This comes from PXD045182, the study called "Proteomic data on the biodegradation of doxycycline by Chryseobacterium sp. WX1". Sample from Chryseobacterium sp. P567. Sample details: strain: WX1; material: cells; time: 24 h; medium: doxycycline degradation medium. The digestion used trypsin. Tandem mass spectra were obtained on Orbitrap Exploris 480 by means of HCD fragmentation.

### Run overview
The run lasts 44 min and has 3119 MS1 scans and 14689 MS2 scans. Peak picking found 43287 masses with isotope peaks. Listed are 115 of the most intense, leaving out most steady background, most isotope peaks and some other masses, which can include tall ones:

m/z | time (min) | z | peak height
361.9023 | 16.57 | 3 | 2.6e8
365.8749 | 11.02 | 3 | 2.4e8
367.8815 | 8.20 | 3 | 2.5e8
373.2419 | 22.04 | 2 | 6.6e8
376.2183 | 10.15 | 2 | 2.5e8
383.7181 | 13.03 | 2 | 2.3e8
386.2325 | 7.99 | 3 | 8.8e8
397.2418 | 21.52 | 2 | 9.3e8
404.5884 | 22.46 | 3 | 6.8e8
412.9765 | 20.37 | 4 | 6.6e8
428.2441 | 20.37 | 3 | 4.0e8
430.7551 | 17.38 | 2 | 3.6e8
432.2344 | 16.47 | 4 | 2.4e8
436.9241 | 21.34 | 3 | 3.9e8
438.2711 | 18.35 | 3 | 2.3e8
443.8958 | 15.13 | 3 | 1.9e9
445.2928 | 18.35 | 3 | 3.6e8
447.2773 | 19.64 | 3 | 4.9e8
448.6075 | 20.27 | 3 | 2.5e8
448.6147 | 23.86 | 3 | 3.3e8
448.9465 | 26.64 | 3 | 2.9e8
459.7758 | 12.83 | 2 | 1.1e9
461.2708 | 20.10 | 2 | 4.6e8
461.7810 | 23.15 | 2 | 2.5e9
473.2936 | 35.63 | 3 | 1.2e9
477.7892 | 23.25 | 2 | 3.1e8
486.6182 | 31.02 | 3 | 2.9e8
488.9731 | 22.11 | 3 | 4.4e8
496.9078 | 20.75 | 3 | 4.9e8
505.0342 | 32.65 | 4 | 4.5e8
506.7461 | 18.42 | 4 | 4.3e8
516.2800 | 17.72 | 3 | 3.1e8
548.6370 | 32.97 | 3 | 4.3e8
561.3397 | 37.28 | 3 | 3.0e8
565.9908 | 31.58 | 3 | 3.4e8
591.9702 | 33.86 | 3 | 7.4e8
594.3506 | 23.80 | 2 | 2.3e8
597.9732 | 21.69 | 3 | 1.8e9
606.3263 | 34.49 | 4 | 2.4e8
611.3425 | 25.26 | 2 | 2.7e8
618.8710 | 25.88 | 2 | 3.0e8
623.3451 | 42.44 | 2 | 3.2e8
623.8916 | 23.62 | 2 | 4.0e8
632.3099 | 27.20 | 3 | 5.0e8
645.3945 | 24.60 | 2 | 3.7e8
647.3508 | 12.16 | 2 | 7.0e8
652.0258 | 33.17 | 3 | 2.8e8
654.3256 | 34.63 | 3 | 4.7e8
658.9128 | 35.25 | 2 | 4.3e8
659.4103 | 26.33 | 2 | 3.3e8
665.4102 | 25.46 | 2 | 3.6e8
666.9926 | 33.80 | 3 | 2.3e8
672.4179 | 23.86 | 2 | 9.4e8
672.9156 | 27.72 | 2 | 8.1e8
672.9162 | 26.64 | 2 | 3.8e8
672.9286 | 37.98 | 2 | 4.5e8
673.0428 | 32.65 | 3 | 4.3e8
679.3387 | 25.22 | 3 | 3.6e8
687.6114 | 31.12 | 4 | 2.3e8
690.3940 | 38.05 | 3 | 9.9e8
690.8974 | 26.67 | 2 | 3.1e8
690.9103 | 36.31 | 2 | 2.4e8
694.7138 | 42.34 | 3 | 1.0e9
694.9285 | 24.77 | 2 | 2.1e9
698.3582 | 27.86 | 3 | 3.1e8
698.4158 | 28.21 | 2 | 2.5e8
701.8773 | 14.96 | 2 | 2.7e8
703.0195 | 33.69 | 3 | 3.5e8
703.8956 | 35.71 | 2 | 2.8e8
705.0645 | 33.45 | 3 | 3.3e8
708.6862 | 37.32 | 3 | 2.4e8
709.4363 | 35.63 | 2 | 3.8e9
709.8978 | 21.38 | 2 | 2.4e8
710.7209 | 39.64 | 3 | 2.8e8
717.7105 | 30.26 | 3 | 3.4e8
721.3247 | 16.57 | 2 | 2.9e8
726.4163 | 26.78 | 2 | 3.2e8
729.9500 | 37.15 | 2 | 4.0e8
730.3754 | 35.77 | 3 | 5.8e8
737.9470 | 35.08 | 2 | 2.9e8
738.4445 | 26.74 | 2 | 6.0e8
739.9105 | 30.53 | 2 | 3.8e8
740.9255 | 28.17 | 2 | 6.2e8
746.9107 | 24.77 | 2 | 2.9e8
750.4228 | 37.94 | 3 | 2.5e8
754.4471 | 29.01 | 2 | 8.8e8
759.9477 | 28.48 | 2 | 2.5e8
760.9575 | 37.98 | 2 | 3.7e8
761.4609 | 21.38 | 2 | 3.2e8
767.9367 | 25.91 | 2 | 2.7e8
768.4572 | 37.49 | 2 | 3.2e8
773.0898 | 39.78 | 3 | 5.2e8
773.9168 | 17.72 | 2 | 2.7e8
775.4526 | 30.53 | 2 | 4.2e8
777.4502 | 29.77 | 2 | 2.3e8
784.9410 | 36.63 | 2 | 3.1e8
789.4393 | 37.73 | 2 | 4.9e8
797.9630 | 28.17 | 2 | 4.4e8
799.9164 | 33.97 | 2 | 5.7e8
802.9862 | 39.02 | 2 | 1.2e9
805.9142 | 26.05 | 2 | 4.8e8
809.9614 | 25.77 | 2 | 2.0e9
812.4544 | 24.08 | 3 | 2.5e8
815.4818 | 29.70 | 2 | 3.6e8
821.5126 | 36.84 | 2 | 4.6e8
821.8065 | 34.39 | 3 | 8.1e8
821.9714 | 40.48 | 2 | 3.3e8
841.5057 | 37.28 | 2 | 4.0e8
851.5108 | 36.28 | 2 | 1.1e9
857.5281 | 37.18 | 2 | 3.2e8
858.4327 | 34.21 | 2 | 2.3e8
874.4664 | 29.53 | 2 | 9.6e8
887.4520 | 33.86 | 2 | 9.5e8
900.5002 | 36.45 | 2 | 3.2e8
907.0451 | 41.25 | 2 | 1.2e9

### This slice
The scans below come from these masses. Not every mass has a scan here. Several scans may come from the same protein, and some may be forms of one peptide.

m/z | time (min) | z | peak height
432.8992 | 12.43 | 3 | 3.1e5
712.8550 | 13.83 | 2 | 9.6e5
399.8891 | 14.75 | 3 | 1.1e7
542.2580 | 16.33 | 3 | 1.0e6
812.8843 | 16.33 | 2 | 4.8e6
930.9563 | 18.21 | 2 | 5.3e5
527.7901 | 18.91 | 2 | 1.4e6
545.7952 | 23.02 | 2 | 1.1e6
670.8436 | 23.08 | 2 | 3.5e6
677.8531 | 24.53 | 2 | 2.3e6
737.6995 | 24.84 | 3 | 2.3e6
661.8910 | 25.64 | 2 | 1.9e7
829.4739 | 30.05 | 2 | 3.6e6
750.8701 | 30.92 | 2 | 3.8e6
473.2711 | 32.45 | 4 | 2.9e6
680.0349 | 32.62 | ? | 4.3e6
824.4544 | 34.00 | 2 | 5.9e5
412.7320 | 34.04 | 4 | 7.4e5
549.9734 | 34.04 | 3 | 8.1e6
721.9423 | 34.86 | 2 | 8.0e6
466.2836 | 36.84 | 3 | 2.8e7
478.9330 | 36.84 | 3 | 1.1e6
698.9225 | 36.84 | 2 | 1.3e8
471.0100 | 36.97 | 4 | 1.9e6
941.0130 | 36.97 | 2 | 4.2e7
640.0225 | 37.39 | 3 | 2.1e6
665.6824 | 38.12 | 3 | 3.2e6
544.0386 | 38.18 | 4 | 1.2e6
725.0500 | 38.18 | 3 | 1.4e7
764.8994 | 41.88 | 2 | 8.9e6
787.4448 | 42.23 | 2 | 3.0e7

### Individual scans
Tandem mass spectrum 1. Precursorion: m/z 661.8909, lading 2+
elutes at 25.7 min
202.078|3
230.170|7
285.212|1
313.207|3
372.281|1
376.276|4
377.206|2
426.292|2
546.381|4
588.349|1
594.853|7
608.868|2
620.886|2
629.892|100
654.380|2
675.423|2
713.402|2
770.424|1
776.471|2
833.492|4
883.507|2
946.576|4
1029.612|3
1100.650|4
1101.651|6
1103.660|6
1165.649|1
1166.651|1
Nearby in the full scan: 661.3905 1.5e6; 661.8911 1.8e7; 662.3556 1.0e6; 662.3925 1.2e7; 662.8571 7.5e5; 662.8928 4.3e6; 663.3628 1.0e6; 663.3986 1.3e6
Peaks accounted for: 376.276 [y1 +K(tmt)] | 546.381 [y3 +GL] | 675.423 [y4 +E] | 776.471 [y5 +T] | 833.492 [y6 +G] | 946.576 [y7 +L] | 377.206 [b1 +(tmt)-M(ox)] | 426.292 [b2-CH4SO] | 713.402 [b5-CH4SO] | 770.424 [b6-CH4SO] | 883.507 [b7-CH4SO] | 629.892 [precursor-CH4SO^2] | 230.170 [tag ion]
Suggested sequence: (tmt)-M(ox)LGTEGLK(tmt) (fairly high, 90%)

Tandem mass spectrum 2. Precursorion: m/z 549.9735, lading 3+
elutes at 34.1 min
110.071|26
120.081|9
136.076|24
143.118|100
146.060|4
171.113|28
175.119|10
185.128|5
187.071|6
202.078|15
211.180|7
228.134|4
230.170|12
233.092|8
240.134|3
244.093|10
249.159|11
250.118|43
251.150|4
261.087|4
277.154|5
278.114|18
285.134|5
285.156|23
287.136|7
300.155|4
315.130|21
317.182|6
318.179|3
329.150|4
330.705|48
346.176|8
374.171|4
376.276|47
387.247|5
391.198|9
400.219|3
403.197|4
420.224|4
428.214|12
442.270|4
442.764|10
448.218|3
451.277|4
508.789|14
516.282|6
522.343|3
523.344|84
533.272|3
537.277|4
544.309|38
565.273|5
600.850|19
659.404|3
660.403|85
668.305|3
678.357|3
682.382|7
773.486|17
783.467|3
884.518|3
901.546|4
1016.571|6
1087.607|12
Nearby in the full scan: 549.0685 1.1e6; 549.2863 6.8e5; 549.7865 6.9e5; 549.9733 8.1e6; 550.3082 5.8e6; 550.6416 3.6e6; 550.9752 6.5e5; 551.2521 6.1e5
Peaks accounted for: 376.276 [y1 +K(tmt)] | 523.344 [y2 +F] | 660.403 [y3 +H] | 330.705 [y3^2] | 773.486 [y4 +I] | 387.247 [y4^2] | 901.546 [y5 +Q] | 451.277 [y5^2] | 1016.571 [y6 +D] | 508.789 [y6^2] | 1087.607 [y7 +A] | 544.309 [y7^2] | 600.850 [y8^2 +I] | 682.382 [y9^2 +Y] | 171.113 [b2 +GL] | 285.156 [b3 +N] | 448.218 [b4 +Y] | 884.518 [y5-NH3] | 442.764 [y5-NH3^2] | 143.118 [a2] | 420.224 [a4] | 185.128 [IA internal] | 187.071 [AD internal] | 228.134 [LN internal] | 244.093 [DQ internal] | 249.159 [YI-CO internal] | 250.118 [NY-CO internal] | 251.150 [IH internal] | 277.154 [YI internal] | 278.114 [NY internal] | 285.134 [HF internal] | 300.155 [IAD internal] | 315.130 [ADQ internal] | 391.198 [LNY internal] | 428.214 [IADQ internal] | 110.071 [H immonium] | 120.081 [F immonium] | 136.076 [Y immonium] | 230.170 [tag ion]
Suggested sequence: GLNYIADQIHFK(tmt) (high, 99%)

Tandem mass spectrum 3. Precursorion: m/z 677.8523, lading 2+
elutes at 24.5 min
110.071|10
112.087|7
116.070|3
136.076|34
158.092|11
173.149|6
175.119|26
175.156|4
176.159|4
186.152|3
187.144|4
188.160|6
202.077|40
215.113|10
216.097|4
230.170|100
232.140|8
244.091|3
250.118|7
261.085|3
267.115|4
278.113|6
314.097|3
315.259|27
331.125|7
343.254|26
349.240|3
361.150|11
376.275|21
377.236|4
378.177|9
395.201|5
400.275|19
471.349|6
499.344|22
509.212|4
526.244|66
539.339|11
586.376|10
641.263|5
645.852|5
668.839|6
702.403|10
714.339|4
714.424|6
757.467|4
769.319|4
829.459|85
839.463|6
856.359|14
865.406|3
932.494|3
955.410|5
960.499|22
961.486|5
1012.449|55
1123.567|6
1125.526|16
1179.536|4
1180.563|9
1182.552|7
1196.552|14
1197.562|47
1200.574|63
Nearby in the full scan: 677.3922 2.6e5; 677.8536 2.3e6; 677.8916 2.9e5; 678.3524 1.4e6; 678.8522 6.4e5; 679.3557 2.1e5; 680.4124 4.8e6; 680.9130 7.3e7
Peaks accounted for: 175.119 [y1 +R] | 232.140 [y2 +G] | 395.201 [y3 +Y] | 526.244 [y4 +M] | 641.263 [y5 +D] | 856.359 [y7 +SQ] | 1012.449 [y9 +GV] | 343.254 [b1 +(tmt)-I] | 400.275 [b2 +G] | 499.344 [b3 +V] | 586.376 [b4 +S] | 829.459 [b6 +QD] | 960.499 [b7 +M] | 1123.567 [b8 +Y] | 158.092 [y1-NH3] | 215.113 [y2-NH3] | 378.177 [y3-NH3] | 509.212 [y4-NH3] | 315.259 [a1] | 471.349 [a3] | 668.839 [precursor-H2O^2] | 216.097 [SQ internal] | 244.091 [QD internal] | 331.125 [SQD internal] | 112.087 [R-NH3 immonium] | 136.076 [Y immonium] | 230.170 [tag ion]
Suggested sequence: (tmt)-IGVSQDMYGR (high, 99%)

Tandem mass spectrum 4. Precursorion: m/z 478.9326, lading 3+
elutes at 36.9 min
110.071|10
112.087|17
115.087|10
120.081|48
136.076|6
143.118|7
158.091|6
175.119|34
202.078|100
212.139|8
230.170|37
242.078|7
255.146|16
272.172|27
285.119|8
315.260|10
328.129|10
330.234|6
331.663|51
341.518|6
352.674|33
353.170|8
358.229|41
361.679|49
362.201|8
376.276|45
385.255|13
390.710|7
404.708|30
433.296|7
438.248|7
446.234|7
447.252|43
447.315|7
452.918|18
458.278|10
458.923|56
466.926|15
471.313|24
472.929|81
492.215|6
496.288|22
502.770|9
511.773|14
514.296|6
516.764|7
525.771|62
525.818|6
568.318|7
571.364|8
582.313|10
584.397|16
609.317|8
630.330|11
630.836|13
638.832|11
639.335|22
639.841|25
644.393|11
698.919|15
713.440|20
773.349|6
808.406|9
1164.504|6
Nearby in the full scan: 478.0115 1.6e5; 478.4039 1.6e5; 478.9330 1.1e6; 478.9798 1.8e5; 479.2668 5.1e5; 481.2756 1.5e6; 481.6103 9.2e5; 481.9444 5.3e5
Peaks accounted for: -
Suggested sequence: unidentified

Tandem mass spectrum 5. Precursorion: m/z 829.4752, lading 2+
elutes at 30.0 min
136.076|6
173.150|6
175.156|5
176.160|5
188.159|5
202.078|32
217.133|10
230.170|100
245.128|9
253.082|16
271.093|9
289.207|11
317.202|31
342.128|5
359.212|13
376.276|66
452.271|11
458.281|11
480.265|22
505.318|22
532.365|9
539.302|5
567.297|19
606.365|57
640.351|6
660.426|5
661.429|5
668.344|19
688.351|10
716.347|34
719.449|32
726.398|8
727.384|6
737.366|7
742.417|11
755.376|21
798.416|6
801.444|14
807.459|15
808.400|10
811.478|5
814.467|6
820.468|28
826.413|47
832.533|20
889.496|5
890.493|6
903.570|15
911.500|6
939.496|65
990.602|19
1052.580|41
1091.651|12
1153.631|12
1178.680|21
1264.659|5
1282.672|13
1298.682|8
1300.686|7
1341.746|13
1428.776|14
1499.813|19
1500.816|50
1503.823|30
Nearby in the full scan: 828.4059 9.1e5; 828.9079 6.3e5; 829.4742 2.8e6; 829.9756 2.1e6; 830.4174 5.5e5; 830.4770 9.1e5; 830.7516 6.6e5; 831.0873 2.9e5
Peaks accounted for: 376.276 [y1 +K(tmt)] | 505.318 [y2 +E] | 606.365 [y3 +T] | 719.449 [y4 +I] | 832.533 [y5 +L] | 903.570 [y6 +A] | 990.602 [y7 +S] | 1091.651 [y8 +T] | 1178.680 [y9 +S] | 1341.746 [y10 +Y] | 317.202 [b1 +(tmt)-S] | 480.265 [b2 +Y] | 567.297 [b3 +S] | 668.344 [b4 +T] | 755.376 [b5 +S] | 826.413 [b6 +A] | 939.496 [b7 +L] | 1052.580 [b8 +I] | 1153.631 [b9 +T] | 1282.672 [b10 +E] | 737.366 [b5-H2O] | 808.400 [b6-H2O] | 1264.659 [b10-H2O] | 289.207 [a1] | 452.271 [a2] | 539.302 [a3] | 640.351 [a4] | 727.384 [a5] | 798.416 [a6] | 911.500 [a7] | 820.468 [precursor-H2O^2] | 136.076 [Y immonium] | 230.170 [tag ion]
Suggested sequence: (tmt)-SYSTSALITEK(tmt) (high, 99%)

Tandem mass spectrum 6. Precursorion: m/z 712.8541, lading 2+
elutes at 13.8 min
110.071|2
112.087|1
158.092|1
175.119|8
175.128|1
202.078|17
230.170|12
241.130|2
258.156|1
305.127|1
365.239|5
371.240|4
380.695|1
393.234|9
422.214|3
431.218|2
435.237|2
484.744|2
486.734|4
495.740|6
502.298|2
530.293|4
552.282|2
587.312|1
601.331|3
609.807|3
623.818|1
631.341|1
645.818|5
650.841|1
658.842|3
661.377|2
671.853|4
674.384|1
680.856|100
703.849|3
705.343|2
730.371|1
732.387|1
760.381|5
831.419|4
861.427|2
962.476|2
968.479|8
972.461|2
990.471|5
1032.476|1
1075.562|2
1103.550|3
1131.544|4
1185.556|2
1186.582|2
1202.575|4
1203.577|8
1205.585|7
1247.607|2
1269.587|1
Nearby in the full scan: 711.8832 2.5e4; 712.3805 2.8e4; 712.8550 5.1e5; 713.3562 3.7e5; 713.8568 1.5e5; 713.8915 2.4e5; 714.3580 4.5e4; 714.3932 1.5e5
Peaks accounted for: 175.119 [y1 +R] | 435.237 [y3 +LM(ox)] | 1032.476 [y8] | 393.234 [b1 +(tmt)-Y] | 530.293 [b2 +H] | 631.341 [b3 +T] | 760.381 [b4 +E] | 380.695 [b4^2] | 861.427 [b5 +T] | 431.218 [b5^2] | 990.471 [b6 +E] | 495.740 [b6^2] | 1103.550 [b7 +L] | 552.282 [b7^2] | 158.092 [y1-NH3] | 258.156 [y2-CH4SO] | 305.127 [y2-NH3] | 371.240 [y3-CH4SO] | 601.331 [y5-CH4SO] | 730.371 [y6-CH4SO] | 831.419 [y7-CH4SO] | 968.479 [y8-CH4SO] | 422.214 [b5-H2O^2] | 972.461 [b6-H2O] | 486.734 [b6-H2O^2] | 365.239 [a1] | 502.298 [a2] | 732.387 [a4] | 962.476 [a6] | 1075.562 [a7] | 680.856 [precursor-CH4SO^2] | 703.849 [precursor-H2O^2] | 110.071 [H immonium] | 112.087 [R-NH3 immonium] | 230.170 [tag ion]
Suggested sequence: (tmt)-YHTETELM(ox)R (fairly high, 90%)

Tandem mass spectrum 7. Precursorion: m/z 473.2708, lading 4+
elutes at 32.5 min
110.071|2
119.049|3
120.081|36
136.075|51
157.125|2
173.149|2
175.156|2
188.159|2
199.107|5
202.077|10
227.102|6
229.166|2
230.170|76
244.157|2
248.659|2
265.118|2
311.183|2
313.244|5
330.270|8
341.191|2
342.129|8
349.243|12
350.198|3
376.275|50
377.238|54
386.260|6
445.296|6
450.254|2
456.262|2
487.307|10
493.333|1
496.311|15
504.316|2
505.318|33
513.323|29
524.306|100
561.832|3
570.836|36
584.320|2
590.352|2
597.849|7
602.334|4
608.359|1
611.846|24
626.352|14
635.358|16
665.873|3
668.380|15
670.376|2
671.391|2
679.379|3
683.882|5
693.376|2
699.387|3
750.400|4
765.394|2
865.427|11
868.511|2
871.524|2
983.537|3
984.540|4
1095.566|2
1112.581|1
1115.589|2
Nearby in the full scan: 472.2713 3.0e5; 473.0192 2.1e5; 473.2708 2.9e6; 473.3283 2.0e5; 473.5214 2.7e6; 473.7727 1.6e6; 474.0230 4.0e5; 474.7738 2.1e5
Peaks accounted for: 376.275 [y1 +K(tmt)] | 505.318 [y2 +E] | 668.380 [y3 +Y] | 513.323 [y4^2 +K(tmt)] | 570.836 [y5^2 +D] | 635.358 [y6^2 +E] | 683.882 [y7^2 +P] | 456.262 [y7^3] | 377.238 [b1 +(tmt)-F] | 524.306 [b2 +F] | 750.400 [b4 +PE] | 865.427 [b5 +D] | 611.846 [b6^2 +K(tmt)] | 693.376 [b7^2 +Y] | 487.307 [y2-H2O] | 244.157 [y2-H2O^2] | 504.316 [y4-H2O^2] | 561.832 [y5-H2O^2] | 626.352 [y6-H2O^2] | 349.243 [a1] | 496.311 [a2] | 199.107 [PE-CO internal] | 227.102 [PE internal] | 342.129 [PED internal] | 584.320 [EDK(tmt)-H2O internal] | 602.334 [EDK(tmt) internal] | 699.387 [PEDK(tmt) internal] | 765.394 [EDK(tmt)Y internal] | 120.081 [F immonium] | 136.075 [Y immonium] | 230.170 [tag ion]
Suggested sequence: (tmt)-FFPEDK(tmt)YEK(tmt) (high, 99%)

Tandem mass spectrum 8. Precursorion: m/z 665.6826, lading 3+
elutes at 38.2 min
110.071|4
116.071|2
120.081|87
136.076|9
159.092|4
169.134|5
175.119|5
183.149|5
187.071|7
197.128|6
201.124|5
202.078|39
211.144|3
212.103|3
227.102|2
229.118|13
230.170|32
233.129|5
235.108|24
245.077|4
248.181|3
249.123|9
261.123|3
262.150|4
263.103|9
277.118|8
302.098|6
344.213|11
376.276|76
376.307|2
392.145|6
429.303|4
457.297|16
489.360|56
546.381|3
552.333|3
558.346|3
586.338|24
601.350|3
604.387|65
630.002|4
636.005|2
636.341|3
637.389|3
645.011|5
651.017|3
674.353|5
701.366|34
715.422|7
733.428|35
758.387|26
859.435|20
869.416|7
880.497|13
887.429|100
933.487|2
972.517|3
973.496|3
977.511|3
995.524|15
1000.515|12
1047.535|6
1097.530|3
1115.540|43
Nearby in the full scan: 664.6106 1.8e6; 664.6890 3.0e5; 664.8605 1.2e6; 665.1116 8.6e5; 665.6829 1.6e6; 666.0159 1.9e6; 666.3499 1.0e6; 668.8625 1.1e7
Peaks accounted for: 376.276 [y1 +K(tmt)] | 489.360 [y2 +L] | 604.387 [y3 +D] | 733.428 [y4 +E] | 880.497 [y5 +F] | 995.524 [y6 +D] | 344.213 [b1 +(tmt)-N] | 457.297 [b2 +L] | 586.338 [b3 +E] | 701.366 [b4 +N(deam)] | 758.387 [b5 +G] | 887.429 [b6 +E] | 1000.515 [b7 +I] | 1115.540 [b8 +D] | 715.422 [y4-H2O] | 977.511 [y6-H2O] | 869.416 [b6-H2O] | 1097.530 [b8-H2O] | 429.303 [a2] | 558.346 [a3] | 859.435 [a6] | 972.517 [a7] | 187.071 [GE internal] | 201.124 [ID-CO internal] | 229.118 [ID internal] | 235.108 [DF-CO internal] | 245.077 [EN(deam) internal] | 249.123 [FE-CO internal] | 263.103 [DF internal] | 277.118 [FE internal] | 302.098 [EN(deam)G internal] | 392.145 [DFE internal] | 120.081 [F immonium] | 230.170 [tag ion]
Suggested sequence: (tmt)-NLEN(deam)GEIDFEDLK(tmt) (high, 99%)

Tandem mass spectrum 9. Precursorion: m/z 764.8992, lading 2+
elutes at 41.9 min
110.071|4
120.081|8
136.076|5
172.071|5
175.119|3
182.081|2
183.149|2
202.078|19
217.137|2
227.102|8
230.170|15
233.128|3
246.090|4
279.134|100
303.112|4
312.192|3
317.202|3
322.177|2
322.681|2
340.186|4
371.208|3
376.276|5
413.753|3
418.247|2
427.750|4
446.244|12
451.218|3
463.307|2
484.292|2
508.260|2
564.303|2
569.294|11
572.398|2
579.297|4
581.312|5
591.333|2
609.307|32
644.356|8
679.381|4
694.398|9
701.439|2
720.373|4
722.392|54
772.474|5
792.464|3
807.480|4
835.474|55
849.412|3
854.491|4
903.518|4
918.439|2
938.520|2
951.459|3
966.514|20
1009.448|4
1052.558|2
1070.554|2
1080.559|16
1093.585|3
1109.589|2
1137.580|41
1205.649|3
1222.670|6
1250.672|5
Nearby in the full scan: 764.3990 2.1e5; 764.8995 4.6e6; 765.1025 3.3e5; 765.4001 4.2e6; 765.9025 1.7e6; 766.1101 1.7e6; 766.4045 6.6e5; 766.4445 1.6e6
Peaks accounted for: 182.081 [y1 +Y] | 279.134 [y2 +P] | 317.202 [b1 +(tmt)-S] | 446.244 [b2 +E] | 609.307 [b3 +Y] | 722.392 [b4 +I] | 835.474 [b5 +L] | 966.514 [b6 +M] | 1080.559 [b7 +N] | 1137.580 [b8 +G] | 1250.672 [b9 +I] | 418.247 [a2] | 581.312 [a3] | 694.398 [a4] | 807.480 [a5] | 938.520 [a6] | 1052.558 [a7] | 1109.589 [a8] | 1222.670 [a9] | 172.071 [NG internal] | 246.090 [MN internal] | 303.112 [MNG internal] | 136.076 [Y immonium] | 230.170 [tag ion]
Suggested sequence: (tmt)-SEYILMNGIPY (high, 99%)

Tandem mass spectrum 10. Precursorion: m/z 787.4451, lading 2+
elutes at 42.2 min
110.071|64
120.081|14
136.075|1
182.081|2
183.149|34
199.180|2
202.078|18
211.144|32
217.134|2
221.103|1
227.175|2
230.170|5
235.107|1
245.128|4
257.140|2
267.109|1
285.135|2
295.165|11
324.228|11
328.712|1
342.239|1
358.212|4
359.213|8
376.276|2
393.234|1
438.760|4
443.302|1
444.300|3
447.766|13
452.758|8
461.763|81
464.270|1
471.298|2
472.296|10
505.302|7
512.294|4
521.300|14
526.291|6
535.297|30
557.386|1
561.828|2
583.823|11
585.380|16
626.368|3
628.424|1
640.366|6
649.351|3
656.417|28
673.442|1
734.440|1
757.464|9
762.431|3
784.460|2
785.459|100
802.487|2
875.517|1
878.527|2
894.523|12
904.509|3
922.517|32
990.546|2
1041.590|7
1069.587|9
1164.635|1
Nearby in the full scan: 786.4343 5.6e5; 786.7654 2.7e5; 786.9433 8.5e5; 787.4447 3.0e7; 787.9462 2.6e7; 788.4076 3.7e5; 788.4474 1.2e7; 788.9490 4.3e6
Peaks accounted for: 182.081 [y1 +Y] | 295.165 [y2 +L] | 505.302 [y4 +PI] | 359.213 [b1 +(tmt)-E] | 472.296 [b2 +I] | 585.380 [b3 +L] | 656.417 [b4 +A] | 785.459 [b5 +E] | 922.517 [b6 +H] | 461.763 [b6^2] | 1069.587 [b7 +F] | 535.297 [b7^2] | 583.823 [b8^2 +P] | 640.366 [b9^2 +I] | 904.509 [b6-H2O] | 452.758 [b6-H2O^2] | 526.291 [b7-H2O^2] | 444.300 [a2] | 557.386 [a3] | 628.424 [a4] | 757.464 [a5] | 894.523 [a6] | 1041.590 [a7] | 183.149 [PI-CO internal] | 199.180 [IL-CO internal] | 211.144 [PI internal] | 217.134 [FP-CO internal] | 227.175 [IL internal] | 245.128 [FP internal] | 257.140 [HF-CO internal] | 267.109 [EH internal] | 285.135 [HF internal] | 324.228 [PIL internal] | 358.212 [FPI internal] | 471.298 [FPIL internal] | 110.071 [H immonium] | 120.081 [F immonium] | 136.075 [Y immonium] | 230.170 [tag ion]
Suggested sequence: (tmt)-EILAEHFPILY (high, 99%)

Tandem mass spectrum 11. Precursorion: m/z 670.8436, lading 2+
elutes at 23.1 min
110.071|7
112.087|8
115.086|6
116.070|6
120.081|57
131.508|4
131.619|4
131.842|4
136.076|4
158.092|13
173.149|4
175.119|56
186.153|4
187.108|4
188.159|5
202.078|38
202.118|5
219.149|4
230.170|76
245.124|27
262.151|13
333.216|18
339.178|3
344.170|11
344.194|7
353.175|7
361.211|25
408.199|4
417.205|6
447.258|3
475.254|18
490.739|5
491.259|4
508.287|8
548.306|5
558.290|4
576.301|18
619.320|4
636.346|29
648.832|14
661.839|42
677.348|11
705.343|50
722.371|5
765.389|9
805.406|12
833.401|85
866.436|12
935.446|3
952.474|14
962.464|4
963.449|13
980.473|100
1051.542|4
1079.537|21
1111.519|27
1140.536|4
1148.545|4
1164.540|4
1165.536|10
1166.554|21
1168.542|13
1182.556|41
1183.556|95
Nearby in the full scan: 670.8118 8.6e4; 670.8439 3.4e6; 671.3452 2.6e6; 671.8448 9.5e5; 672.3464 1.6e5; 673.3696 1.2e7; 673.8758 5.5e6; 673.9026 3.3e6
Peaks accounted for: 175.119 [y1 +R] | 262.151 [y2 +S] | 508.287 [y4 +FV] | 636.346 [y5 +Q] | 765.389 [y6 +E] | 866.436 [y7 +T] | 490.739 [y8^2 +N] | 361.211 [b1 +(tmt)-M] | 475.254 [b2 +N] | 576.301 [b3 +T] | 705.343 [b4 +E] | 833.401 [b5 +Q] | 980.473 [b6 +F] | 1079.537 [b7 +V] | 158.092 [y1-NH3] | 245.124 [y2-NH3] | 344.194 [y3-NH3] | 491.259 [y4-NH3] | 619.320 [y5-NH3] | 558.290 [b3-H2O] | 962.464 [b6-H2O] | 963.449 [b6-NH3] | 333.216 [a1] | 447.258 [a2] | 548.306 [a3] | 677.348 [a4] | 805.406 [a5] | 952.474 [a6] | 1051.542 [a7] | 661.839 [precursor-H2O^2] | 187.108 [VS internal] | 112.087 [R-NH3 immonium] | 120.081 [F immonium] | 230.170 [tag ion]
Suggested sequence: (tmt)-MNTEQFVSR (high, 99%)

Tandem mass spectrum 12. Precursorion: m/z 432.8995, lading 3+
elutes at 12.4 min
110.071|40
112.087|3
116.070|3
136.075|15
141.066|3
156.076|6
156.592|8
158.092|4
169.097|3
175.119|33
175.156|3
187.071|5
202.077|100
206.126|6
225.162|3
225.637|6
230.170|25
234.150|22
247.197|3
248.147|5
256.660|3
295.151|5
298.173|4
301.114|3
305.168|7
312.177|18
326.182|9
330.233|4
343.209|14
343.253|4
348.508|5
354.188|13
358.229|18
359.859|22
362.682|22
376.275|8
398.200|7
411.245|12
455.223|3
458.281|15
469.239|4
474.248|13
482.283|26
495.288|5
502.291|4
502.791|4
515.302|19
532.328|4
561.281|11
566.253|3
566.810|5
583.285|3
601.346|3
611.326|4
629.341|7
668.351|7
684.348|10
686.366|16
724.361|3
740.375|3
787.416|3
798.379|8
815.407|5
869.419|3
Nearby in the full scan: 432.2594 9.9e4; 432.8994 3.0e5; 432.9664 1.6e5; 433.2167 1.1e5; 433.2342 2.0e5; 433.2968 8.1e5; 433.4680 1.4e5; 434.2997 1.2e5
Peaks accounted for: 175.119 [y1 +R] | 312.177 [y2 +H] | 156.592 [y2^2] | 411.245 [y3 +V] | 206.126 [y3^2] | 482.283 [y4 +A] | 611.326 [y5 +E] | 668.351 [y6 +G] | 343.253 [b1 +(tmt)-I] | 458.281 [b2 +D] | 515.302 [b3 +G] | 629.341 [b4 +N] | 686.366 [b5 +G] | 815.407 [b6 +E] | 158.092 [y1-NH3] | 295.151 [y2-NH3] | 798.379 [b6-NH3] | 869.419 [b7-NH3] | 601.346 [a4] | 787.416 [a6] | 301.114 [NGE internal] | 110.071 [H immonium] | 112.087 [R-NH3 immonium] | 230.170 [tag ion]
Suggested sequence: (tmt)-IDGNGEAVHR (high, 99%)

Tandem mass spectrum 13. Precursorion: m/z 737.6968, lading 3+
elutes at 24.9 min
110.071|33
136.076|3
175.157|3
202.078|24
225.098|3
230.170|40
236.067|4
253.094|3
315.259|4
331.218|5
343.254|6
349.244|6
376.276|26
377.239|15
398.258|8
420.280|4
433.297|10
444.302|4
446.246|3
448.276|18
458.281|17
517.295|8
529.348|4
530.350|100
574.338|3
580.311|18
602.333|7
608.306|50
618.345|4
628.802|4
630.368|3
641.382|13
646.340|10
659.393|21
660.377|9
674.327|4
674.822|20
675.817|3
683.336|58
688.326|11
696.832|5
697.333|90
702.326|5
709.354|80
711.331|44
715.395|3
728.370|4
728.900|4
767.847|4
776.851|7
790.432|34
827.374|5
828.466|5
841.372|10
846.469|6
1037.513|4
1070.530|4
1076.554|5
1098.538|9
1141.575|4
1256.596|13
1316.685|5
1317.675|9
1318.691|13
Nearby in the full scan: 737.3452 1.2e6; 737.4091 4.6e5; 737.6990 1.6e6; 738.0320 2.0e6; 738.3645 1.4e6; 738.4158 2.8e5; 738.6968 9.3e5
Peaks accounted for: 376.276 [y1 +K(tmt)] | 433.297 [y2 +G] | 530.350 [y3 +P] | 659.393 [y4 +E] | 790.432 [y5 +M] | 331.218 [b1 +(tmt)-T] | 444.302 [b2 +I] | 660.377 [b4 +SE] | 711.331 [b10^2] | 776.851 [b11^2 +M] | 841.372 [b12^2 +E] | 641.382 [y4-H2O] | 1256.596 [y9-H2O] | 628.802 [y9-H2O^2] | 702.326 [b10-H2O^2] | 767.847 [b11-H2O^2] | 110.071 [H immonium] | 136.076 [Y immonium] | 230.170 [tag ion]
Suggested sequence: (tmt)-TISEYNAD(-h2o)H(ox)YMEPGK(tmt) (low, 50%); or (tmt)-TISEYNAD(-h2o)HYM(ox)EPGK(tmt) (very low, 35%)

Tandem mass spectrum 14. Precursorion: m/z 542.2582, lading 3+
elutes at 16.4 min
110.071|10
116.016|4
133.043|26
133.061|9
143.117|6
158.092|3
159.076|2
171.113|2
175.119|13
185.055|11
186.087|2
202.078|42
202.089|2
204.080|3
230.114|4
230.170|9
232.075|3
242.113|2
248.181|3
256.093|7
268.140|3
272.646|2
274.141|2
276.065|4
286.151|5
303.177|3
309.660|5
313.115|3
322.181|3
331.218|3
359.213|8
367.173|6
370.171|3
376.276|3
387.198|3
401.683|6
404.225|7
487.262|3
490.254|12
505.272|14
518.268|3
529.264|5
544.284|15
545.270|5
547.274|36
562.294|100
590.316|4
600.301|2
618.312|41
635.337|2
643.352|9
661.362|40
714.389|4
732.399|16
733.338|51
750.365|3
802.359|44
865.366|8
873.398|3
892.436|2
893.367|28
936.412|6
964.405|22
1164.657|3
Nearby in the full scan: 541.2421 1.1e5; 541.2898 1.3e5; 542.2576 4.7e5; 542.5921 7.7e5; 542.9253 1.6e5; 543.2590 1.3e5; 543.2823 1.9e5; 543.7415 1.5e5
Peaks accounted for: 175.119 [y1 +R] | 303.177 [y2 +Q] | 404.225 [y3 +T] | 505.272 [y4 +T] | 562.294 [y5 +G] | 661.362 [y6 +V] | 732.399 [y7 +A] | 892.436 [y8 +C(cam)] | 359.213 [b1 +(tmt)-E] | 490.254 [b2 +M] | 547.274 [b3 +G] | 618.312 [b4 +A] | 733.338 [b5 +D] | 893.367 [b6 +C(cam)] | 964.405 [b7 +A] | 158.092 [y1-NH3] | 286.151 [y2-NH3] | 387.198 [y3-NH3] | 487.262 [y4-H2O] | 544.284 [y5-H2O] | 545.270 [y5-NH3] | 272.646 [y5-H2O^2] | 643.352 [y6-H2O] | 322.181 [y6-H2O^2] | 714.389 [y7-H2O] | 529.264 [b3-H2O] | 600.301 [b4-H2O] | 331.218 [a1] | 590.316 [a4] | 936.412 [a7] | 143.117 [AV-CO internal] | 159.076 [GT internal] | 171.113 [AV internal] | 204.080 [C(cam)A-CO internal] | 230.114 [TQ internal] | 232.075 [C(cam)A internal] | 276.065 [DC(cam) internal] | 133.043 [C(cam) immonium] | 230.170 [tag ion]
Suggested sequence: (tmt)-EMGADC(cam)AVGTTQR (high, 99%)

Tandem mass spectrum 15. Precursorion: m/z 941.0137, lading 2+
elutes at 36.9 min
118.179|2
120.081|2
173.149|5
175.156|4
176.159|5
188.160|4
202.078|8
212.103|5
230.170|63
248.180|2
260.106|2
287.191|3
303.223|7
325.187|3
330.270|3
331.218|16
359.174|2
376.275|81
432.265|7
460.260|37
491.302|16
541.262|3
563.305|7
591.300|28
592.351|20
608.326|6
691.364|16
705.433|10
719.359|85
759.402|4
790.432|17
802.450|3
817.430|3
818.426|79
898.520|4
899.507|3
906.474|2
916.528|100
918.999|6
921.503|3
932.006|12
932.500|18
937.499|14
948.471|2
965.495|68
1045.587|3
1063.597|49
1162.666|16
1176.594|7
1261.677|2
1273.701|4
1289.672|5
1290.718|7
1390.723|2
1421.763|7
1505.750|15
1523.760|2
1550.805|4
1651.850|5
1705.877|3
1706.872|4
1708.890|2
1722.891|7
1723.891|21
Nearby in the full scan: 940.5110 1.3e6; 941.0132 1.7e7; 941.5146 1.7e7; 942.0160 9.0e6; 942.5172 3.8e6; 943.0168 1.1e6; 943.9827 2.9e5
Peaks accounted for: 376.275 [y1 +K(tmt)] | 491.302 [y2 +D] | 592.351 [y3 +T] | 705.433 [y4 +L] | 916.528 [y6 +PN] | 1063.597 [y7 +F] | 1162.666 [y8 +V] | 1290.718 [y9 +Q] | 1421.763 [y10 +M] | 1550.805 [y11 +E] | 331.218 [b1 +(tmt)-T] | 460.260 [b2 +E] | 591.300 [b3 +M] | 719.359 [b4 +Q] | 818.426 [b5 +V] | 965.495 [b6 +F] | 1176.594 [b8 +PN] | 1289.672 [b9 +L] | 1390.723 [b10 +T] | 1505.750 [b11 +D] | 802.450 [y5-NH3] | 898.520 [y6-H2O] | 899.507 [y6-NH3] | 1045.587 [y7-H2O] | 1273.701 [y9-NH3] | 948.471 [b6-NH3] | 303.223 [a1] | 432.265 [a2] | 563.305 [a3] | 691.364 [a4] | 790.432 [a5] | 937.499 [a6] | 1261.677 [a9] | 932.006 [precursor-H2O^2] | 932.500 [precursor-NH3^2] | 212.103 [PN internal] | 260.106 [MQ internal] | 325.187 [PNL internal] | 359.174 [MQV internal] | 541.262 [PNLTD internal] | 120.081 [F immonium] | 230.170 [tag ion]
Suggested sequence: (tmt)-TEMQVFPNLTDK(tmt) (high, 99%)

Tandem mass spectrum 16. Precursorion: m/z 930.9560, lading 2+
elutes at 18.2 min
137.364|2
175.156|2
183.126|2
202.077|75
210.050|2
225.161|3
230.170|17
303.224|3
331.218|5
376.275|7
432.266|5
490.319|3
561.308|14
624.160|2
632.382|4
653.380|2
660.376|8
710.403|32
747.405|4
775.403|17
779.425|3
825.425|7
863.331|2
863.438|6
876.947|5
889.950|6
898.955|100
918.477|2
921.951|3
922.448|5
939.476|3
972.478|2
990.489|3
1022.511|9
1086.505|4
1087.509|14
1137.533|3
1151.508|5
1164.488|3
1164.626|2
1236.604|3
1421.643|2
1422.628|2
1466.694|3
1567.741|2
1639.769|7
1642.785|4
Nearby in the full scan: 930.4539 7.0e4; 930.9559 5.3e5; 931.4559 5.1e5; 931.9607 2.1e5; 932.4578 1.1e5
Peaks accounted for: 376.275 [y1 +K(tmt)] | 490.319 [y2 +N] | 653.380 [y3 +Y] | 710.403 [y4 +G] | 825.425 [y5 +N(deam)] | 939.476 [y6 +N] | 1086.505 [y7 +M(ox)] | 331.218 [b1 +(tmt)-T] | 432.266 [b2 +T] | 561.308 [b3 +E] | 660.376 [b4 +V] | 775.403 [b5 +D] | 1151.508 [b8 +M(ox)NN(deam)] | 1022.511 [y7-CH4SO] | 1137.533 [y8-CH4SO] | 1236.604 [y9-CH4SO] | 1466.694 [y11-CH4SO] | 972.478 [b7-CH4SO] | 1087.509 [b8-CH4SO] | 1421.643 [b11-CH4SO] | 303.224 [a1] | 632.382 [a4] | 747.405 [a5] | 898.955 [precursor-CH4SO^2] | 921.951 [precursor-H2O^2] | 230.170 [tag ion] | 922.448 [precursor-H2O^2 M+1]
Suggested sequence: (tmt)-TTEVDM(ox)NN(deam)GYNK(tmt) (high, 99%)

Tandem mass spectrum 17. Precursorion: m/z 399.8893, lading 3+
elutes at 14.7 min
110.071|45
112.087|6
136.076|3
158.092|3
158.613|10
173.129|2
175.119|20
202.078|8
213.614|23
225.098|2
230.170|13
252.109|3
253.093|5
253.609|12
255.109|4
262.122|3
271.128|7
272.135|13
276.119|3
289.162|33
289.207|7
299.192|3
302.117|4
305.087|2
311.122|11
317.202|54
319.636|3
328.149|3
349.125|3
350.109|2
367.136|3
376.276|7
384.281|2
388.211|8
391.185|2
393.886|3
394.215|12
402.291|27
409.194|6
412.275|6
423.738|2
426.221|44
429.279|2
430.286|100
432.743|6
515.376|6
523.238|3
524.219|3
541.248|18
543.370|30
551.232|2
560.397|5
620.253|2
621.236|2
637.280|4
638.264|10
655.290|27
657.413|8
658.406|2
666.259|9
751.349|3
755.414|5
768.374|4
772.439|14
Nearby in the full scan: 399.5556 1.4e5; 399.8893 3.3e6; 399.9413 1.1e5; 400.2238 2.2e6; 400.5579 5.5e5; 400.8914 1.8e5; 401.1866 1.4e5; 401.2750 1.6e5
Peaks accounted for: 175.119 [y1 +R] | 289.162 [y2 +N] | 426.221 [y3 +H] | 213.614 [y3^2] | 541.248 [y4 +D] | 271.128 [y4^2] | 655.290 [y5 +N] | 328.149 [y5^2] | 768.374 [y6 +L] | 317.202 [b1 +(tmt)-S] | 430.286 [b2 +L] | 543.370 [b3 +L] | 657.413 [b4 +N] | 772.439 [b5 +D] | 158.092 [y1-NH3] | 272.135 [y2-NH3] | 409.194 [y3-NH3] | 523.238 [y4-H2O] | 524.219 [y4-NH3] | 262.122 [y4-H2O^2] | 637.280 [y5-H2O] | 638.264 [y5-NH3] | 319.636 [y5-NH3^2] | 751.349 [y6-NH3] | 412.275 [b2-H2O] | 755.414 [b5-NH3] | 289.207 [a1] | 402.291 [a2] | 515.376 [a3] | 393.886 [precursor-H2O^3] | 394.215 [precursor-NH3^3] | 225.098 [DH-CO internal] | 252.109 [HN internal] | 253.093 [DH internal] | 367.136 [NDH internal] | 110.071 [H immonium] | 112.087 [R-NH3 immonium] | 230.170 [tag ion]
Suggested sequence: (tmt)-SLLNDHNR (high, 99%)

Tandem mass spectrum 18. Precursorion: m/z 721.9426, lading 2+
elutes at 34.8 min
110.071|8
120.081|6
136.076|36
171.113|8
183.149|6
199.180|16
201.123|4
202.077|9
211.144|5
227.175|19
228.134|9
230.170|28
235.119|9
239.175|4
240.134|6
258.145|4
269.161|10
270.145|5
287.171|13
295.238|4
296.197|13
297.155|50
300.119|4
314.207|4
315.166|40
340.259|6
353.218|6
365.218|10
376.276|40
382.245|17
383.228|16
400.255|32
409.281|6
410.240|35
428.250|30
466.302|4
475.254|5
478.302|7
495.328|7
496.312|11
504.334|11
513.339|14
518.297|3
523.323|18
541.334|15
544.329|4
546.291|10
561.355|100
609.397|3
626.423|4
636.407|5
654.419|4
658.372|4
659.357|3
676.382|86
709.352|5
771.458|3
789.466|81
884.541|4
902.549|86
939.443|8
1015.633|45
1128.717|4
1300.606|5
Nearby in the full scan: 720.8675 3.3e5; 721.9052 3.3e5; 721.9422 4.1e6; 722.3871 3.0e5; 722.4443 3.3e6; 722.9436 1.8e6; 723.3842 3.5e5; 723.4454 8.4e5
Peaks accounted for: 376.276 [y1 +K(tmt)] | 504.334 [y2 +Q] | 561.355 [y3 +G] | 676.382 [y4 +D] | 789.466 [y5 +L] | 902.549 [y6 +L] | 1015.633 [y7 +I] | 1128.717 [y8 +I] | 171.113 [b2 +LG] | 228.134 [b3 +G] | 315.166 [b4 +S] | 428.250 [b5 +I] | 541.334 [b6 +I] | 654.419 [b7 +L] | 544.329 [y3-NH3] | 658.372 [y4-H2O] | 659.357 [y4-NH3] | 771.458 [y5-H2O] | 884.541 [y6-H2O] | 297.155 [b4-H2O] | 410.240 [b5-H2O] | 523.323 [b6-H2O] | 636.407 [b7-H2O] | 287.171 [a4] | 400.255 [a5] | 513.339 [a6] | 626.423 [a7] | 199.180 [II-CO internal] | 201.123 [SI internal] | 227.175 [II internal] | 240.134 [GSI-H2O internal] | 258.145 [GSI internal] | 296.197 [SII-H2O internal] | 314.207 [SII internal] | 340.259 [IIL internal] | 230.170 [tag ion]
Suggested sequence: LGGSIILLDGQK(tmt) (high, 99%)

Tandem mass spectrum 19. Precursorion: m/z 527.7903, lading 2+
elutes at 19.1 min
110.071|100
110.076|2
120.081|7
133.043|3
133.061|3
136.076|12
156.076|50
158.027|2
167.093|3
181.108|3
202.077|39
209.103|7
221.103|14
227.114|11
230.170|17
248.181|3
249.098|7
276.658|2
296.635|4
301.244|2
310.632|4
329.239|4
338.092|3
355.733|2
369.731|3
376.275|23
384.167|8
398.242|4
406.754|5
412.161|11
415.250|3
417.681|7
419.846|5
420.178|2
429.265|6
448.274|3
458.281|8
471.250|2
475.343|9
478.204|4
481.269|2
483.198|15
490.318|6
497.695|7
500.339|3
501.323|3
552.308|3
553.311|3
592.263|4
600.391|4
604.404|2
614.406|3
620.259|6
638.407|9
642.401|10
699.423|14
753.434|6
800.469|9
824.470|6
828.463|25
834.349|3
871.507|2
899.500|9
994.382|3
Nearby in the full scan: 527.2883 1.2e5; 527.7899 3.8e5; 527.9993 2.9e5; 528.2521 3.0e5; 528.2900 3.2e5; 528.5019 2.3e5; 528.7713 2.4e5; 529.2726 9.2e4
Peaks accounted for: 156.076 [y1 +H] | 227.114 [y2 +A] | 329.239 [b1 +(tmt)-V] | 458.281 [b2 +E] | 642.401 [b4 +AI] | 699.423 [b5 +G] | 828.463 [b6 +E] | 899.500 [b7 +A] | 209.103 [y2-H2O] | 301.244 [a1] | 501.323 [a3] | 614.406 [a4] | 800.469 [a6] | 871.507 [a7] | 110.071 [H immonium] | 230.170 [tag ion]
Suggested sequence: (tmt)-VEAIGEAH (high, 98%)

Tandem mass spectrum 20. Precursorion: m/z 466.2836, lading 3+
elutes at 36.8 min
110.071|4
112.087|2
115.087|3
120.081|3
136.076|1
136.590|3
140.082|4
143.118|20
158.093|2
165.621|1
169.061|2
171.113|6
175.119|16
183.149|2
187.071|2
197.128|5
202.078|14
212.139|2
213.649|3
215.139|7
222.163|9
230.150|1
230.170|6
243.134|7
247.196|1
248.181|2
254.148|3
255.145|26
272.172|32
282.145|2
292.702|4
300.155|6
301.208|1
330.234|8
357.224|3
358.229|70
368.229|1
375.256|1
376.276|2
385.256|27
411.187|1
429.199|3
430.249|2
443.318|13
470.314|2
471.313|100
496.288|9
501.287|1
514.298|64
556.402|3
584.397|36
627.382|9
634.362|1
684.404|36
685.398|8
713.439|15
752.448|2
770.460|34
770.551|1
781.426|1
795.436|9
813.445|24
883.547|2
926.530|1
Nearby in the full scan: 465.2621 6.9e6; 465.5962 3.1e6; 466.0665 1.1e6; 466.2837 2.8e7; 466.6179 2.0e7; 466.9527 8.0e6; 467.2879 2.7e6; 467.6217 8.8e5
Peaks accounted for: 175.119 [y1 +R] | 272.172 [y2 +P] | 136.590 [y2^2] | 385.256 [y3 +I] | 514.298 [y4 +E] | 627.382 [y5 +I] | 684.404 [y6 +G] | 813.445 [y7 +E] | 926.530 [y8 +L] | 358.229 [b1 +(tmt)-Q] | 471.313 [b2 +I] | 584.397 [b3 +L] | 713.439 [b4 +E] | 770.460 [b5 +G] | 883.547 [b6 +I] | 158.093 [y1-NH3] | 255.145 [y2-NH3] | 368.229 [y3-NH3] | 496.288 [y4-H2O] | 795.436 [y7-H2O] | 752.448 [b5-H2O] | 330.234 [a1] | 443.318 [a2] | 556.402 [a3] | 143.118 [GI-CO internal] | 169.061 [EG-H2O internal] | 171.113 [GI internal] | 187.071 [EG internal] | 215.139 [LE-CO internal] | 243.134 [LE internal] | 282.145 [LEG-H2O internal] | 300.155 [LEG internal] | 429.199 [EGIE internal] | 112.087 [R-NH3 immonium] | 230.170 [tag ion]
Suggested sequence: (tmt)-QILEGIEIPR (high, 99%)

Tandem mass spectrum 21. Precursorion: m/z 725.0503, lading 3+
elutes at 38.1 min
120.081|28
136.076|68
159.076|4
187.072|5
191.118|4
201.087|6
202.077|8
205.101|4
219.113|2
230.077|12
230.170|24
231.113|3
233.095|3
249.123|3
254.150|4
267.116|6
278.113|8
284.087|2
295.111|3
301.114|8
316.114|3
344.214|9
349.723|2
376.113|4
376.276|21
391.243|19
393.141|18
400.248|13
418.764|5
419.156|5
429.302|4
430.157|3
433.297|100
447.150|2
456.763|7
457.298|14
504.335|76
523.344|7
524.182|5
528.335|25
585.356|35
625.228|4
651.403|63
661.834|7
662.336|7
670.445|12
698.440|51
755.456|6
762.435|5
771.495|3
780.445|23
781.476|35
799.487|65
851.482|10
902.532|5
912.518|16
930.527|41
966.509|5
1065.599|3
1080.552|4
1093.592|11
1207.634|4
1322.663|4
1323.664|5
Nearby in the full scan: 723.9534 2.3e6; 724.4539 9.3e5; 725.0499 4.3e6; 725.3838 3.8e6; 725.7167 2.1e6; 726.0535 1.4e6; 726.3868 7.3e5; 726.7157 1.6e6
Peaks accounted for: 376.276 [y1 +K(tmt)] | 433.297 [y2 +G] | 504.335 [y3 +A] | 651.403 [y4 +F] | 780.445 [y5 +E] | 851.482 [y6 +A] | 966.509 [y7 +D] | 1080.552 [y8 +N] | 344.214 [b1 +(tmt)-N] | 457.298 [b2 +L] | 528.335 [b3 +A] | 585.356 [b4 +G] | 698.440 [b5 +L] | 799.487 [b6 +T] | 930.527 [b7 +M] | 1093.592 [b8 +Y] | 1207.634 [b9 +N] | 1322.663 [b10 +D] | 762.435 [y5-H2O] | 781.476 [b6-H2O] | 912.518 [b7-H2O] | 429.302 [a2] | 670.445 [a5] | 771.495 [a6] | 902.532 [a7] | 1065.599 [a8] | 159.076 [DA-CO internal] | 187.072 [DA internal] | 191.118 [FA-CO internal] | 201.087 [AE internal] | 205.101 [TM-CO internal] | 219.113 [FA internal] | 230.077 [ND internal] | 233.095 [TM internal] | 267.116 [MY-CO internal] | 278.113 [YN internal] | 295.111 [MY internal] | 301.114 [NDA internal] | 316.114 [DAE internal] | 393.141 [YND internal] | 430.157 [NDAE internal] | 524.182 [MYND internal] | 120.081 [F immonium] | 136.076 [Y immonium] | 230.170 [tag ion] | 1323.664 [b10 M+1]
Suggested sequence: (tmt)-NLAGLTMYNDAEFAGK(tmt) (high, 99%)

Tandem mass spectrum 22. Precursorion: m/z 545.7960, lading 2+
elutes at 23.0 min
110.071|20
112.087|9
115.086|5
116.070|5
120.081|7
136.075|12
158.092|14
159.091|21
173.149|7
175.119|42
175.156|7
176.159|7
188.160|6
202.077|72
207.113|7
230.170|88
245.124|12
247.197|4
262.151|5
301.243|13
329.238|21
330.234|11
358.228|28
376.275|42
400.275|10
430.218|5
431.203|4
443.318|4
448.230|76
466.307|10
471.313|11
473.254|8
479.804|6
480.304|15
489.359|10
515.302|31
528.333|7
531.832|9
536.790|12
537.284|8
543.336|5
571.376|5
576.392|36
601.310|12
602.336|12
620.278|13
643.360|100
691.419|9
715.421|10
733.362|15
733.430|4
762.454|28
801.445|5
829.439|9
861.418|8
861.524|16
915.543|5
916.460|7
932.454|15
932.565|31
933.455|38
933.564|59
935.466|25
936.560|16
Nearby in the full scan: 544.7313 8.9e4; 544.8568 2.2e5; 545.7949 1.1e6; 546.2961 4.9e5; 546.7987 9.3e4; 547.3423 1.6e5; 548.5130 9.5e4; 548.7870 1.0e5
Peaks accounted for: 175.119 [y1 +R] | 262.151 [y2 +S] | 448.230 [y3 +W] | 620.278 [y5 +GD] | 733.362 [y6 +I] | 358.228 [b1 +(tmt)-Q] | 471.313 [b2 +I] | 528.333 [b3 +G] | 643.360 [b4 +D] | 829.439 [b5 +W] | 158.092 [y1-NH3] | 245.124 [y2-NH3] | 430.218 [y3-H2O] | 431.203 [y3-NH3] | 330.234 [a1] | 443.318 [a2] | 801.445 [a5] | 536.790 [precursor-H2O^2] | 537.284 [precursor-NH3^2] | 112.087 [R-NH3 immonium] | 159.091 [W immonium] | 230.170 [tag ion]
Suggested sequence: (tmt)-QIGDWSR (high, 99%)

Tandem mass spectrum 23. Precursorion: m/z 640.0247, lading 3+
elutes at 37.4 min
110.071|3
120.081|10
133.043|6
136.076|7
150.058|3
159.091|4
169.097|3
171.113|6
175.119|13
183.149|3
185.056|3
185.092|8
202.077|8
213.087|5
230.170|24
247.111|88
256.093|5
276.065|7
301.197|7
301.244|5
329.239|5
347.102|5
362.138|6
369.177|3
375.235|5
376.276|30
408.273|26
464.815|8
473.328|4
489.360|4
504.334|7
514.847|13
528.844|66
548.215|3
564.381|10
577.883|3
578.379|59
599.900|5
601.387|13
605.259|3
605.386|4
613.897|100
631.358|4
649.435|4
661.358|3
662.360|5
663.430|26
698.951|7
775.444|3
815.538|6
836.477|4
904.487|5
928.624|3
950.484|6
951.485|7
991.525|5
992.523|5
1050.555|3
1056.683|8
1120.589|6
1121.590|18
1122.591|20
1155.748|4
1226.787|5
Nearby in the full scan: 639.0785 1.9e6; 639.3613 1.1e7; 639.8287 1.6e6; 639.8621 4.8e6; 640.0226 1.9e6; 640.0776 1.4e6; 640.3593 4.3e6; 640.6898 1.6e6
Peaks accounted for: 150.058 [y1 +M] | 247.111 [y2 +P] | 362.138 [y3 +D] | 815.538 [b3 +(tmt)-K(tmt)LD] | 408.273 [b3^2] | 928.624 [b4 +L] | 464.815 [b4^2] | 1056.683 [b5 +Q] | 528.844 [b5^2] | 1155.748 [b6 +V] | 578.379 [b6^2] | 1226.787 [b7 +A] | 613.897 [b7^2] | 663.430 [b8^2 +V] | 698.951 [b9^2 +A] | 836.477 [b11^2 +C(cam)D] | 605.386 [b7-NH3^2] | 171.113 [VA internal] | 185.092 [DP-CO internal] | 213.087 [DP internal] | 276.065 [C(cam)D internal] | 347.102 [AC(cam)D internal] | 133.043 [C(cam) immonium] | 230.170 [tag ion]
Suggested sequence: (tmt)-K(tmt)LDLQVAVAC(cam)DPM (high, 99%)

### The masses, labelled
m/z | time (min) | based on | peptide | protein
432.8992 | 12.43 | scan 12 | (tmt)-IDGNGEAVHR | DUF255 domain-containing protein (A0A411DIR9)
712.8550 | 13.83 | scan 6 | (tmt)-YHTETELM(ox)R | gcvP
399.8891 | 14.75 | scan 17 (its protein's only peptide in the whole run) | (tmt)-SLLNDHNR | nadD (rests on one peptide)
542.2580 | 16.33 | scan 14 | (tmt)-EMGADC(cam)AVGTTQR | gcvP
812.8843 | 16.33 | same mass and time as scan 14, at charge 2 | (tmt)-EMGADC(cam)AVGTTQR | gcvP
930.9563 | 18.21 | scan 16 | (tmt)-TTEVDM(ox)NN(deam)GYNK(tmt) | C-type cytochrome (A0A411DRN9)
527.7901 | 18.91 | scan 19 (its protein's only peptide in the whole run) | (tmt)-VEAIGEAH | rpsK (rests on one peptide)
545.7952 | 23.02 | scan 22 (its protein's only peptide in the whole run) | (tmt)-QIGDWSR | araA (rests on one peptide)
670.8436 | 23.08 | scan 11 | (tmt)-MNTEQFVSR | gcvP
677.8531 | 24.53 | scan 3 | (tmt)-IGVSQDMYGR | gcvP
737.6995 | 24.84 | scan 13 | (tmt)-TISEYNAD(-h2o)H(ox)YMEPGK(tmt) (site uncertain) | C-type cytochrome (A0A411DRN9)
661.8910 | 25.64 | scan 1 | (tmt)-M(ox)LGTEGLK(tmt) | gcvP
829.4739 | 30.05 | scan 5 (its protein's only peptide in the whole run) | (tmt)-SYSTSALITEK(tmt) | Type I restriction enzyme HsdR N-terminal domain-containing protein (A0A411DKS9) (rests on one peptide)
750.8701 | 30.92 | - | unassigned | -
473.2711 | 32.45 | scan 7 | (tmt)-FFPEDK(tmt)YEK(tmt) | DUF255 domain-containing protein (A0A411DIR9)
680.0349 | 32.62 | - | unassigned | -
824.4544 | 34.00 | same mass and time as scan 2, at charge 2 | GLNYIADQIHFK(tmt) | gcvP
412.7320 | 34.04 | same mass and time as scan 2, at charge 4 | GLNYIADQIHFK(tmt) | gcvP
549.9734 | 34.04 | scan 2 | GLNYIADQIHFK(tmt) | gcvP
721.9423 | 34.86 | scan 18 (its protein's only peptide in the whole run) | LGGSIILLDGQK(tmt) | TlpA family protein disulfide reductase (A0A411DTH9) (rests on one peptide)
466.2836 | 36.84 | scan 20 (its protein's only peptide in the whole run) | (tmt)-QILEGIEIPR | MoxR family ATPase (A0A411DNA2) (rests on one peptide)
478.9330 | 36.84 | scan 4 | unassigned | -
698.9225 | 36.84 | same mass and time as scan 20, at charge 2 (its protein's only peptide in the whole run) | (tmt)-QILEGIEIPR | MoxR family ATPase (A0A411DNA2) (rests on one peptide)
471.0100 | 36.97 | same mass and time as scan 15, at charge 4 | (tmt)-TEMQVFPNLTDK(tmt) | C-type cytochrome (A0A411DRN9)
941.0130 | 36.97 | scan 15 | (tmt)-TEMQVFPNLTDK(tmt) | C-type cytochrome (A0A411DRN9)
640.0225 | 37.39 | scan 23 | (tmt)-K(tmt)LDLQVAVAC(cam)DPM | gcvP
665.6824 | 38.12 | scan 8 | (tmt)-NLEN(deam)GEIDFEDLK(tmt) | gcvP
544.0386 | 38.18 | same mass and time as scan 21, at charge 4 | (tmt)-NLAGLTMYNDAEFAGK(tmt) | DUF255 domain-containing protein (A0A411DIR9)
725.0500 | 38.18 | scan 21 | (tmt)-NLAGLTMYNDAEFAGK(tmt) | DUF255 domain-containing protein (A0A411DIR9)
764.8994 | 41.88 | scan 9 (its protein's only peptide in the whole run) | (tmt)-SEYILMNGIPY | ddl (rests on one peptide)
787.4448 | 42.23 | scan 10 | (tmt)-EILAEHFPILY | gcvP

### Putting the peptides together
- Scans 1, 2, 3, 6, 8, 10, 11, 14 and 23: 9 peptides of glycine dehydrogenase (aminomethyl-transferring) (gcvP, A0A411DL98, Chryseobacterium indologenes). These scans cover residues 1-9, 234-246, 256-268, 298-307, 352-363, 476-484, 618-630, 765-772 and 787-797 of its 952 residues.
- Scans 7, 12 and 21: 3 peptides of DUF255 domain-containing protein (EU348_03420, A0A411DIR9, Chryseobacterium indologenes). These scans cover residues 105-114, 157-172 and 217-225 of its 386 residues.
- Scans 13, 15 and 16: 3 peptides of C-type cytochrome (EU348_18220, A0A411DRN9, Chryseobacterium indologenes). These scans cover residues 104-115, 285-299 and 405-416 of its 452 residues.